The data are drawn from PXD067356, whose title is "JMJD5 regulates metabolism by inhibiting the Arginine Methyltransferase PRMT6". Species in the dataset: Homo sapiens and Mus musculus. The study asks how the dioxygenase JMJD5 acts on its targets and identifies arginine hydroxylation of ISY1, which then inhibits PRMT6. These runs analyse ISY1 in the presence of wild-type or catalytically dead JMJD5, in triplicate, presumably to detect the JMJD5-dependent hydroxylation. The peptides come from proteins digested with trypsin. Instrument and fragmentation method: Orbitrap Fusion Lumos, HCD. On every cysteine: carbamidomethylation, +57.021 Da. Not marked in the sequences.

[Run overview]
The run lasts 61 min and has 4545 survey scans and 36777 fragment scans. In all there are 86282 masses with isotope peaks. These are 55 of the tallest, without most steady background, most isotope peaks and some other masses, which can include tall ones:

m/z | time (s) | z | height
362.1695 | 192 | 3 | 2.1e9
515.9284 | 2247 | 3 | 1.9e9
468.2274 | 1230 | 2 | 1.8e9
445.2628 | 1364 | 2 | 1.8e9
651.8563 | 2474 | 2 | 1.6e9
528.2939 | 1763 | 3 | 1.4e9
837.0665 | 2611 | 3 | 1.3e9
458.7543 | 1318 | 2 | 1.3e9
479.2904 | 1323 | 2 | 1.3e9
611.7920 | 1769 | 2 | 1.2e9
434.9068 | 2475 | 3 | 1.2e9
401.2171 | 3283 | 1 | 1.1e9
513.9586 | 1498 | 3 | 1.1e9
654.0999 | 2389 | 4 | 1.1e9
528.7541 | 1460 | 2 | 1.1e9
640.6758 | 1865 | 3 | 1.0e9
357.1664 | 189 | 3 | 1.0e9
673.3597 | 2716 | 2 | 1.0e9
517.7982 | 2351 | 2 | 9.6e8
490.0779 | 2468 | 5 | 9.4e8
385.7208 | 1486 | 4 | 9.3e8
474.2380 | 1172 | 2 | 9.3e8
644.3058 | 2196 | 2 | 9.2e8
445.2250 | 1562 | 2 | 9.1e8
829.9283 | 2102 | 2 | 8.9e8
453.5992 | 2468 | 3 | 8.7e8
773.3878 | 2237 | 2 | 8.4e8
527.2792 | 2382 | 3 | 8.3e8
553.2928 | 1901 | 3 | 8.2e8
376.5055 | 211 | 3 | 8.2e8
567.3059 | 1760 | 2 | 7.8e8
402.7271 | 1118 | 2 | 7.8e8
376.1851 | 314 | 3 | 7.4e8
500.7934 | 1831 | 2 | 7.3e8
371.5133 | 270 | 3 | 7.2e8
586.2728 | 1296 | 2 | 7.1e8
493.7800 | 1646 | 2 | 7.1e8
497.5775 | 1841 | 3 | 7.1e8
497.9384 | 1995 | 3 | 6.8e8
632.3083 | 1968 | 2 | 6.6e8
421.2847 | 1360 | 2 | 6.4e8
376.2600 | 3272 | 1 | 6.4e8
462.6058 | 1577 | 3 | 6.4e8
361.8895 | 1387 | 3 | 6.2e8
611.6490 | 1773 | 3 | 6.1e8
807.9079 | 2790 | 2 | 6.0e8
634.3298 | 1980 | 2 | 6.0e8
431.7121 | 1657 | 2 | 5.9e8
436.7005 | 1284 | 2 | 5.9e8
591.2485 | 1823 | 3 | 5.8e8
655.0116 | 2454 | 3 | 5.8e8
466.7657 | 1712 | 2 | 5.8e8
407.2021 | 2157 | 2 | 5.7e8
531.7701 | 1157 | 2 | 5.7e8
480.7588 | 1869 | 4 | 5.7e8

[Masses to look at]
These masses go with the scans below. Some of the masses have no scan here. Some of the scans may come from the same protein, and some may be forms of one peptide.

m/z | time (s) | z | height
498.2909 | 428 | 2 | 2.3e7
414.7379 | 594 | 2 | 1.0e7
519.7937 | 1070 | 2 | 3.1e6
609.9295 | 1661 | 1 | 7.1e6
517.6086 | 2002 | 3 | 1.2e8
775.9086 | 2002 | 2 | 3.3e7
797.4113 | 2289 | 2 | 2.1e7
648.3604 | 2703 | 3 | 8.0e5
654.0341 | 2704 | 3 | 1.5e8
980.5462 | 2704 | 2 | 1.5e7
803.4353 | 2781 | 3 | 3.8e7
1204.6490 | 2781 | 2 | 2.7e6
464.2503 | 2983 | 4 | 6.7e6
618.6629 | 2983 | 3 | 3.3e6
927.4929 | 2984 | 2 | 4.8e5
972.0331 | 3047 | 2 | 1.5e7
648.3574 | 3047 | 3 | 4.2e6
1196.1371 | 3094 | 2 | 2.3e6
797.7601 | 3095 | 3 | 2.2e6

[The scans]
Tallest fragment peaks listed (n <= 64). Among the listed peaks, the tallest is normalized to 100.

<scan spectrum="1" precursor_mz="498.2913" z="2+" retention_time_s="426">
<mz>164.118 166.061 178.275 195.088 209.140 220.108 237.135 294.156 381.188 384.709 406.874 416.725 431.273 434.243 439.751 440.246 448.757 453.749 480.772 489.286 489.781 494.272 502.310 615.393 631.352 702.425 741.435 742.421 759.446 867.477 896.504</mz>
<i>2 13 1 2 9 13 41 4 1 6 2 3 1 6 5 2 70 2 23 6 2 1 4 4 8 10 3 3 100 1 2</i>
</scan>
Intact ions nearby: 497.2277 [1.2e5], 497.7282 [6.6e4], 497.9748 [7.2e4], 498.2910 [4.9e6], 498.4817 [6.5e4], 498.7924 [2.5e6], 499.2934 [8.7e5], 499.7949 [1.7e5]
Likeliest peptide: VHGSLARAGK (99%)
Matched peaks:
431.273 y4
502.310 y5 +A
615.393 y6 +L
702.425 y7 +S
759.446 y8 +G
896.504 y9 +H
448.757 y9²⁺
237.135 b2 +VH
294.156 b3 +G
381.188 b4 +S
494.272 b5 +L
741.435 y8-H2O
742.421 y8-NH3
439.751 y9-H2O²⁺
440.246 y9-NH3²⁺
416.725 b9-NH3²⁺
209.140 a2
489.286 prec-H2O²⁺
489.781 prec-NH3²⁺
195.088 int. HG

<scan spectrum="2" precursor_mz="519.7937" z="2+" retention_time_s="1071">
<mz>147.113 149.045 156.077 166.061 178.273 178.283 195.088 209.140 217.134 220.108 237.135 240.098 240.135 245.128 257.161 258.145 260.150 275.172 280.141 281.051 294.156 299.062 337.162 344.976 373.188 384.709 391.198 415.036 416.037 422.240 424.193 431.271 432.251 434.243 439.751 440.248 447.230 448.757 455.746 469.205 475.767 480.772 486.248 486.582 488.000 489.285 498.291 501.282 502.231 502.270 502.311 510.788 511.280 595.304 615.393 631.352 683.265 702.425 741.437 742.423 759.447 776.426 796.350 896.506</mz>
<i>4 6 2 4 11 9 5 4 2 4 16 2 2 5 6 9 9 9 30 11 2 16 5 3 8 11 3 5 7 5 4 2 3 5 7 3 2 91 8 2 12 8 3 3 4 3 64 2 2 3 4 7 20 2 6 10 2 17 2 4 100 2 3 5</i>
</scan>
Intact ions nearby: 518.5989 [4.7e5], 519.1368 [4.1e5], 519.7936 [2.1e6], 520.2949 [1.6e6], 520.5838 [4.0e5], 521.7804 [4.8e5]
Compared with scan 1, the neutral mass is about 43.00 Da heavier. Shared peaks include that scan's y4, y5, y6, y7, y8, y9 and y9²⁺. Moved by the same mass: scan 1's b2 to 280.141, b3 to 337.162, b4 to 424.193.
Likeliest peptide: (carb)-VHGSLARAGK (85%) / other (15%)
Matched peaks:
147.113 y1 +K
275.172 y3 +AG
431.271 y4 +R
502.311 y5 +A
615.393 y6 +L
702.425 y7 +S
759.447 y8 +G
896.506 y9 +H
448.757 y9²⁺
280.141 b2 +(carb)-VH
337.162 b3 +G
424.193 b4 +S
257.161 y3-H2O
258.145 y3-NH3
741.437 y8-H2O
742.423 y8-NH3
439.751 y9-H2O²⁺
440.248 y9-NH3²⁺
510.788 prec-H2O²⁺
511.280 prec-NH3²⁺
195.088 int. HG

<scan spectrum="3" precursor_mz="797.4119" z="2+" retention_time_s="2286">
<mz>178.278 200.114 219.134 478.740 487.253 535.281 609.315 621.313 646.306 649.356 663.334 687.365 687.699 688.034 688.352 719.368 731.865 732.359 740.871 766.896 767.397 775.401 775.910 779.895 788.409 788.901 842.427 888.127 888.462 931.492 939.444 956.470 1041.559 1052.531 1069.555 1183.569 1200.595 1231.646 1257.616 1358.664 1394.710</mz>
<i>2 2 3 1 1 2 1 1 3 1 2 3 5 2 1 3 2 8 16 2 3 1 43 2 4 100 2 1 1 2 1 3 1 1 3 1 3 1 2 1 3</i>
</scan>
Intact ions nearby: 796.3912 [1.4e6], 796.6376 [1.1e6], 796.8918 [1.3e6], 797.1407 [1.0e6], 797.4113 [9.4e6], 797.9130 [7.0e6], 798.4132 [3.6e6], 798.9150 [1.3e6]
Likeliest peptide: (carb)-RYSGRPVNLMGTSL (85%) / other (15%)
Matched peaks:
219.134 y2 +SL
931.492 y9
1231.646 y12 +SGR
1394.710 y13 +Y
200.114 b1 +(carb)-R
663.334 b5
487.253 b8²⁺ +PVN
609.315 b10²⁺ +LM
688.352 b12²⁺ +GT
731.865 b13²⁺ +S
646.306 b5-NH3
842.427 b7-NH3
956.470 b8-NH3
478.740 b8-NH3²⁺
1069.555 b9-NH3
535.281 b9-NH3²⁺
1200.595 b10-NH3
1257.616 b11-NH3
1358.664 b12-NH3
788.409 prec-H2O²⁺
788.901 prec-NH3²⁺

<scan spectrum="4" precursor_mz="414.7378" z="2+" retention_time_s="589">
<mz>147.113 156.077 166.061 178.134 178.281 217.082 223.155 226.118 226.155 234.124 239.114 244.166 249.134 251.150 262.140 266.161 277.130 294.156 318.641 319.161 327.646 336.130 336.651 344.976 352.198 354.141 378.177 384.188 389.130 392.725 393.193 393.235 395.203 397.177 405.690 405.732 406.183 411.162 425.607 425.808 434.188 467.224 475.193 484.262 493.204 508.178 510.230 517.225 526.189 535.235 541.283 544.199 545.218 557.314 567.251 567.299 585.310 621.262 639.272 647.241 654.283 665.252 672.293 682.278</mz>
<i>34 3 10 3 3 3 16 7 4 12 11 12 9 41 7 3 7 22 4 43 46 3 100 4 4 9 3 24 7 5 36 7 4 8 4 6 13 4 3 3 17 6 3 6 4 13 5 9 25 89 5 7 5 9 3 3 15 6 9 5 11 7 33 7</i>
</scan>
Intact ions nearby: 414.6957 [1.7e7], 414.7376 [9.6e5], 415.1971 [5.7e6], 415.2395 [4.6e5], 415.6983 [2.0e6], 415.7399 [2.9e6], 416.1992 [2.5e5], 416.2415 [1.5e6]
Likeliest peptide: no confident match

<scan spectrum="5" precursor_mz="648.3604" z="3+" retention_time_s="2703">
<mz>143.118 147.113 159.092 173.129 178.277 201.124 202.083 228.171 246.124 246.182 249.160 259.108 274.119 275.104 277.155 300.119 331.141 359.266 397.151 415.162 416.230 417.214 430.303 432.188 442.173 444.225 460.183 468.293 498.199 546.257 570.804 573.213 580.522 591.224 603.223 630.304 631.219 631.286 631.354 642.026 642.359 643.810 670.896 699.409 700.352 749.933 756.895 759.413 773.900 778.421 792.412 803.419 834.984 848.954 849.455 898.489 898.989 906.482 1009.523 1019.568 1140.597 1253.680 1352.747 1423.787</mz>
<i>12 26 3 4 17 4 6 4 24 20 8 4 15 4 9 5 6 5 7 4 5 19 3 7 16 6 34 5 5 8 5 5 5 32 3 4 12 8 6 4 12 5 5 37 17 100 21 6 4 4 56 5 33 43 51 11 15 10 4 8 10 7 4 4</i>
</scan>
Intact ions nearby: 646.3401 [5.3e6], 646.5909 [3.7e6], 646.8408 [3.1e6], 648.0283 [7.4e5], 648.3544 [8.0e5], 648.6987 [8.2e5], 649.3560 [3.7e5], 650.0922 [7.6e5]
Likeliest peptide: (pyro)-QYGITGENVRGELLALVK (90%)
Matched peaks:
147.113 y1 +K
246.182 y2 +V
359.266 y3 +L
430.303 y4 +A
670.896 y12²⁺
699.409 y13²⁺ +G
749.933 y14²⁺ +T
834.984 y16²⁺ +GI
275.104 b2 +(pyro)-QY
546.257 b5 +GIT
849.455 b16²⁺
898.989 b17²⁺ +V
228.171 y2-H2O
642.359 prec-H2O³⁺

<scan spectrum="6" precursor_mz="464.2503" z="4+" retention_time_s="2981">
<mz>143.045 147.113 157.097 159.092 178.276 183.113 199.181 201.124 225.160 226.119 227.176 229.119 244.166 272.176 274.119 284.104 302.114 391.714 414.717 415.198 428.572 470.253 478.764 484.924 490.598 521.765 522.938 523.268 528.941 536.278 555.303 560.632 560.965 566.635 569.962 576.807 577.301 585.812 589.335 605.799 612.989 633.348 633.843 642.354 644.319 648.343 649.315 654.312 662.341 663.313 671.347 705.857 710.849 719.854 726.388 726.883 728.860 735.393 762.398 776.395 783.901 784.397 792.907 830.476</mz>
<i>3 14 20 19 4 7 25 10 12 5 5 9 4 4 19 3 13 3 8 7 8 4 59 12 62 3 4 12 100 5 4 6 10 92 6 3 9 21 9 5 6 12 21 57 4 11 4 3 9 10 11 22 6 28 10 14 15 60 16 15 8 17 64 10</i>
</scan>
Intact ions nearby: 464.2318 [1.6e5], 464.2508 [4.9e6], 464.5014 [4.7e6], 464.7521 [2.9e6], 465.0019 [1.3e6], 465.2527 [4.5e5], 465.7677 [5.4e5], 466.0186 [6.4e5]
Likeliest peptide: (carb)-LLDWLVDRRHCSLK (85%) / other (15%)
Matched peaks:
147.113 y1 +K
644.319 y5
478.764 y7²⁺ +RR
536.278 y8²⁺ +D
585.812 y9²⁺ +V
642.354 y10²⁺ +L
428.572 y10³⁺
735.393 y11²⁺ +W
490.598 y11³⁺
792.907 y12²⁺ +D
528.941 y12³⁺
566.635 y13³⁺ +L
157.097 b1 +(carb)-L
569.962 b13³⁺
470.253 y7-NH3²⁺
576.807 y9-H2O²⁺
577.301 y9-NH3²⁺
633.348 y10-H2O²⁺
633.843 y10-NH3²⁺
726.388 y11-H2O²⁺
726.883 y11-NH3²⁺
783.901 y12-H2O²⁺
784.397 y12-NH3²⁺
183.113 int. SL-H2O
201.124 int. SL
229.119 int. LD
274.119 int. DW-CO
302.114 int. DW
415.198 int. LDW
159.092 immonium W

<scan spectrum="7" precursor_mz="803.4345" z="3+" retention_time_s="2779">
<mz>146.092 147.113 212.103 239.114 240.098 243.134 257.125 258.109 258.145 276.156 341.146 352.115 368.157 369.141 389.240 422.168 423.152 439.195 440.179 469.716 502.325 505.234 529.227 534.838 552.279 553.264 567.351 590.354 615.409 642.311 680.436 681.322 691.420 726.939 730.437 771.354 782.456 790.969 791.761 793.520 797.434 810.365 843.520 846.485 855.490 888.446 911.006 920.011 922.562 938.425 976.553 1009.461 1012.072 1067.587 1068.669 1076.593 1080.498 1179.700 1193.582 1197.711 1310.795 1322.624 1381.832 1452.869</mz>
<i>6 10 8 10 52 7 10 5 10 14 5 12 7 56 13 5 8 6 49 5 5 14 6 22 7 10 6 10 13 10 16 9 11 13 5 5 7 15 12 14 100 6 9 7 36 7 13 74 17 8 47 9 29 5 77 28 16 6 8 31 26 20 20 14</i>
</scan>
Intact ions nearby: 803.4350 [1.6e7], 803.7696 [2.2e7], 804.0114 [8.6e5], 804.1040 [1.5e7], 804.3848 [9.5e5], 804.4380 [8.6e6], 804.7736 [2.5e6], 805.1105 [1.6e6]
Likeliest peptide: QQEALEEQAALEPKLDLLLEK (99%)
Matched peaks:
147.113 y1 +K
276.156 y2 +E
389.240 y3 +L
502.325 y4 +L
615.409 y5 +L
730.437 y6 +D
843.520 y7 +L
1068.669 y9 +PK
534.838 y9²⁺
1197.711 y10 +E
1310.795 y11 +L
1381.832 y12 +A
691.420 y12²⁺
1452.869 y13 +A
726.939 y13²⁺
790.969 y14²⁺ +Q
855.490 y15²⁺ +E
920.011 y16²⁺ +E
976.553 y17²⁺ +L
1012.072 y18²⁺ +A
1076.593 y19²⁺ +E
257.125 b2 +QQ
258.145 y2-H2O
1179.700 y10-H2O
590.354 y10-H2O²⁺
782.456 y14-NH3²⁺
846.485 y15-H2O²⁺
911.006 y16-H2O²⁺
1067.587 y19-H2O²⁺
239.114 b2-H2O
240.098 b2-NH3
368.157 b3-H2O
369.141 b3-NH3
439.195 b4-H2O
440.179 b4-NH3
552.279 b5-H2O
553.264 b5-NH3
681.322 b6-H2O
810.365 b7-H2O
938.425 b8-H2O
1009.461 b9-H2O
1080.498 b10-H2O
1193.582 b11-H2O
1322.624 b12-H2O
888.446 b16-H2O²⁺
797.434 prec-H2O³⁺
243.134 int. LE
258.109 int. QE
567.351 int. PKLDL
680.436 int. PKLDLL

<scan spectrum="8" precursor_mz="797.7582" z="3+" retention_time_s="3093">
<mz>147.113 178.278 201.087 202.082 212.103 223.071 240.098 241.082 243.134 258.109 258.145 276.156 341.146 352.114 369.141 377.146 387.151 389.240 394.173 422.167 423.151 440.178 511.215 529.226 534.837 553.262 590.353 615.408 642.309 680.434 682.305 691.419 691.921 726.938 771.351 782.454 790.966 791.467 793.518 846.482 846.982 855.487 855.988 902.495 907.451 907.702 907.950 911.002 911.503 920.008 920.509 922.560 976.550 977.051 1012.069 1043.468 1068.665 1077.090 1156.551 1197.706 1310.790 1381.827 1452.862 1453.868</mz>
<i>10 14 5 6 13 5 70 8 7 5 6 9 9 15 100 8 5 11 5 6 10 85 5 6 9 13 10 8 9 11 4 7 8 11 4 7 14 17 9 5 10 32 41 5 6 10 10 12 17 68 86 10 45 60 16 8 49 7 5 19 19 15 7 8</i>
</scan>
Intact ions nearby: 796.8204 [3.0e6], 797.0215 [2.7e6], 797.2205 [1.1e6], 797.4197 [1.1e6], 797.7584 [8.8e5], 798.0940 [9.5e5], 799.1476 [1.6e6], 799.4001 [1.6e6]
Compared with scan 7, this peptide measures about 17.03 Da lighter. Shared peaks include scan 7's y12²⁺, y13, y13²⁺, y14²⁺, y15²⁺, y16²⁺, y17²⁺ and y18²⁺. Moved by the same mass: scan 7's b2 to 240.098.
Likeliest peptide: (pyro)-QQEALEEQAALEPKLDLLLEK (99%)
Matched peaks:
147.113 y1 +K
276.156 y2 +E
389.240 y3 +L
615.408 y5 +LL
1068.665 y9
534.837 y9²⁺
1197.706 y10 +E
1310.790 y11 +L
1381.827 y12 +A
691.419 y12²⁺
1452.862 y13 +A
726.938 y13²⁺
790.966 y14²⁺ +Q
855.487 y15²⁺ +E
920.008 y16²⁺ +E
976.550 y17²⁺ +L
1012.069 y18²⁺ +A
240.098 b2 +(pyro)-QQ
369.141 b3 +E
440.178 b4 +A
553.262 b5 +L
682.305 b6 +E
258.145 y2-H2O
590.353 y10-H2O²⁺
782.454 y14-NH3²⁺
846.482 y15-H2O²⁺
846.982 y15-NH3²⁺
911.002 y16-H2O²⁺
911.503 y16-NH3²⁺
223.071 b2-NH3
352.114 b3-NH3
422.167 b4-H2O
423.151 b4-NH3
212.103 a2
341.146 a3
201.087 int. EA
243.134 int. LE
258.109 int. QE
387.151 int. EEQ
680.434 int. PKLDLL
691.921 y12²⁺ iso1
791.467 y14²⁺ iso1
855.988 y15²⁺ iso1
920.509 y16²⁺ iso1
977.051 y17²⁺ iso1
1453.868 y13 iso1

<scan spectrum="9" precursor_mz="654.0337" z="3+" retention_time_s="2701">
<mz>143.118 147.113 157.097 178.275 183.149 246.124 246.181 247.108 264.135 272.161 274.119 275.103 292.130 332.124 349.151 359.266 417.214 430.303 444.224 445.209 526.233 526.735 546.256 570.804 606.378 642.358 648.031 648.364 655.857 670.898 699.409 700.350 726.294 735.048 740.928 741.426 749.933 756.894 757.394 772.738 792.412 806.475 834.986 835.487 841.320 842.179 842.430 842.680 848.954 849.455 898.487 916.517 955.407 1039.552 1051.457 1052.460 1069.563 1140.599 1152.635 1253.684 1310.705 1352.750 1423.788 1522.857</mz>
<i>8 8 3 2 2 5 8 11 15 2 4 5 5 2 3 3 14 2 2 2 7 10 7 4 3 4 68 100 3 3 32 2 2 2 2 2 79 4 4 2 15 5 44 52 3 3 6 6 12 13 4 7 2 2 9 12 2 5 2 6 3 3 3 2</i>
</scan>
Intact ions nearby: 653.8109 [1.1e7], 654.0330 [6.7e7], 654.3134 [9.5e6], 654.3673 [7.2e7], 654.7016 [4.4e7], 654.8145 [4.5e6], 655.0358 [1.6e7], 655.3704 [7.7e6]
Relative to scan 5, this peptide measures about 17.02 Da heavier. The peaks in common include scan 5's y1, y2, y3, y4, y12²⁺, y13²⁺, y14²⁺ and y16²⁺. Shifted by that mass: scan 5's b2 to 292.130.
Likeliest peptide: QYGITGENVRGELLALVK (99%)
Matched peaks:
147.113 y1 +K
246.181 y2 +V
359.266 y3 +L
430.303 y4 +A
606.378 y11²⁺
670.898 y12²⁺ +E
699.409 y13²⁺ +G
749.933 y14²⁺ +T
806.475 y15²⁺ +I
834.986 y16²⁺ +G
916.517 y17²⁺ +Y
292.130 b2 +QY
349.151 b3 +G
740.928 y14-H2O²⁺
741.426 y14-NH3²⁺
274.119 b2-H2O
275.103 b2-NH3
332.124 b3-NH3
444.224 b4-H2O
445.209 b4-NH3
546.256 b5-NH3
700.350 b13-H2O²⁺
756.894 b14-H2O²⁺
792.412 b15-H2O²⁺
848.954 b16-H2O²⁺
898.487 b17-H2O²⁺
264.135 a2
648.031 prec-H2O³⁺
648.364 prec-NH3³⁺
272.161 int. GIT
757.394 b14-H2O²⁺ iso1
835.487 y16²⁺ iso1
849.455 b16-H2O²⁺ iso1

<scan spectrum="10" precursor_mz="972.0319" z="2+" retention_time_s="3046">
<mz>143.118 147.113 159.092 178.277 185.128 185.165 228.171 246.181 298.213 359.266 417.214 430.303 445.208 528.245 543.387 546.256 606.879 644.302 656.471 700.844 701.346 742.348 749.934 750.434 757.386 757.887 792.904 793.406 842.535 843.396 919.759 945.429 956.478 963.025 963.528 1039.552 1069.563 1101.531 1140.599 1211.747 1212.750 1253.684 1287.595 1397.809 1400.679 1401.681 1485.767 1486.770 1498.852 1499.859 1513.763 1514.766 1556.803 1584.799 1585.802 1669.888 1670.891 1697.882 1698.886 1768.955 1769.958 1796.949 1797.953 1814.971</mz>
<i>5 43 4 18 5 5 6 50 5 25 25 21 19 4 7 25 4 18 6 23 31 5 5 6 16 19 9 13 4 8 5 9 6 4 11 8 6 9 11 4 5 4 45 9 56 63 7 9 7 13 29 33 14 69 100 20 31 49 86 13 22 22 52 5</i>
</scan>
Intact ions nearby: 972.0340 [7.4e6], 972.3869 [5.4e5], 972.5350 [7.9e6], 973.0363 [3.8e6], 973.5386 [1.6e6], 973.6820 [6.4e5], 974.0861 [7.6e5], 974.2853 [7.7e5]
The same neutral mass as scan 5, in a different charge state, but 6 min later. The peaks in common include that scan's b5, y1, y2, y3, y4 and y14²⁺.
Likeliest peptide: (pyro)-QYGITGENVRGELLALVK (99%)
Matched peaks:
147.113 y1 +K
246.181 y2 +V
359.266 y3 +L
430.303 y4 +A
543.387 y5 +L
656.471 y6 +L
842.535 y8 +GE
1211.747 y11 +NVR
1397.809 y13 +GE
1498.852 y14 +T
749.934 y14²⁺
445.208 b4
546.256 b5 +T
945.429 b9
1101.531 b10 +R
1287.595 b12 +GE
644.302 b12²⁺
1400.679 b13 +L
700.844 b13²⁺
1513.763 b14 +L
757.386 b14²⁺
1584.799 b15 +A
792.904 b15²⁺
1697.882 b16 +L
1796.949 b17 +V
228.171 y2-H2O
528.245 b5-H2O
417.214 a4
1485.767 a14
1556.803 a15
1669.888 a16
1768.955 a17
963.025 prec-H2O²⁺
963.528 prec-NH3²⁺
185.128 int. LA
298.213 int. LLA
701.346 b13²⁺ iso1
750.434 y14²⁺ iso1
757.887 b14²⁺ iso1
793.406 b15²⁺ iso1
1212.750 y11 iso1
1401.681 b13 iso1
1486.770 a14 iso1
1514.766 b14 iso1
1585.802 b15 iso1
1670.891 a16 iso1
1698.886 b16 iso1
1769.958 a17 iso1

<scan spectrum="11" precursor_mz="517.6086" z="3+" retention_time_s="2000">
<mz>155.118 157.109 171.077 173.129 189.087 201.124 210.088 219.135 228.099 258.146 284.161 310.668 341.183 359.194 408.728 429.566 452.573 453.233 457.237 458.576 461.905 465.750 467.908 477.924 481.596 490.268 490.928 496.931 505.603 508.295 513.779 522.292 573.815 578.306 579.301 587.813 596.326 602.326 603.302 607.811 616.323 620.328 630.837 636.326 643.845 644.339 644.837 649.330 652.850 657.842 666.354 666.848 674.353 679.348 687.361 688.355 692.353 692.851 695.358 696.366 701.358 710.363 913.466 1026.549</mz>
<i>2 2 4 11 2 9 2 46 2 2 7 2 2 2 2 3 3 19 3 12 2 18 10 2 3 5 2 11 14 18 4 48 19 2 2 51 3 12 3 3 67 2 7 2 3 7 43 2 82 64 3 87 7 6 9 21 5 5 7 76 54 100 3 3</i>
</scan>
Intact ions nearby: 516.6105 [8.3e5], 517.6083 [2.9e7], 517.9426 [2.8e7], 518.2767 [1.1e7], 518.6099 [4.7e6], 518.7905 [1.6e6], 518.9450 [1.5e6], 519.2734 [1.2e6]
Compared with scan 3, the neutral mass is about 43.01 Da lighter. Shared peaks include scan 3's y2. Shifted by that mass, divided by the ion's charge: scan 3's b5 to 620.328, b8²⁺ to 465.750, b10²⁺ to 587.813, b12²⁺ to 666.848, b13²⁺ to 710.363.
Likeliest peptide: RYSGRPVNLMGTSL (99%)
Matched peaks:
219.135 y2 +SL
620.328 b5
310.668 b5²⁺
359.194 b6²⁺ +P
408.728 b7²⁺ +V
465.750 b8²⁺ +N
522.292 b9²⁺ +L
587.813 b10²⁺ +M
616.323 b11²⁺ +G
666.848 b12²⁺ +T
710.363 b13²⁺ +S
201.124 y2-H2O
603.302 b5-NH3
913.466 b8-NH3
457.237 b8-NH3²⁺
1026.549 b9-NH3
513.779 b9-NH3²⁺
579.301 b10-NH3²⁺
607.811 b11-NH3²⁺
657.842 b12-H2O²⁺
701.358 b13-H2O²⁺
171.077 int. TS-H2O
189.087 int. TS

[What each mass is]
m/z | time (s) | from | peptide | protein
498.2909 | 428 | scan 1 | VHGSLARAGK | FAU
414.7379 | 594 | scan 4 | unknown | -
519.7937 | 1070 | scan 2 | (carb)-VHGSLARAGK | FAU
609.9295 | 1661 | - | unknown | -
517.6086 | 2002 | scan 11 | RYSGRPVNLMGTSL | CDK5RAP3
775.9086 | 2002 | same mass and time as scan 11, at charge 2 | RYSGRPVNLMGTSL | CDK5RAP3
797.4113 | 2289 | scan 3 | (carb)-RYSGRPVNLMGTSL | CDK5RAP3
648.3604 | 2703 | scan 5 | (pyro)-QYGITGENVRGELLALVK | CDK5RAP3
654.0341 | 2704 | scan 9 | QYGITGENVRGELLALVK | CDK5RAP3
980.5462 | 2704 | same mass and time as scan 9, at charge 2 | QYGITGENVRGELLALVK | CDK5RAP3
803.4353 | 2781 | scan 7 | QQEALEEQAALEPKLDLLLEK | CDK5RAP3
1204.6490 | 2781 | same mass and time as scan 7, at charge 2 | QQEALEEQAALEPKLDLLLEK | CDK5RAP3
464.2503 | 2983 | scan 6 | (carb)-LLDWLVDRRHCSLK | CDK5RAP3
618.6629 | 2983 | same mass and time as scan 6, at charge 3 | (carb)-LLDWLVDRRHCSLK | CDK5RAP3
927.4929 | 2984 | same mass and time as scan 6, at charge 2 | (carb)-LLDWLVDRRHCSLK | CDK5RAP3
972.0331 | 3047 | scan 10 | (pyro)-QYGITGENVRGELLALVK | CDK5RAP3
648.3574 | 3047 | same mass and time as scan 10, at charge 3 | (pyro)-QYGITGENVRGELLALVK | CDK5RAP3
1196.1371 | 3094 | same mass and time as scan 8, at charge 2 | (pyro)-QQEALEEQAALEPKLDLLLEK | CDK5RAP3
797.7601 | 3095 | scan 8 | (pyro)-QQEALEEQAALEPKLDLLLEK | CDK5RAP3

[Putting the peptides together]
- Scans 3, 5, 6, 7, 8, 9, 10 and 11: 4 peptides of CDK5 regulatory subunit-associated protein 3 (CDK5RAP3, Q96JB5). These scans cover residues 16-29, 167-184, 458-478 and 493-506 of its 506 residues.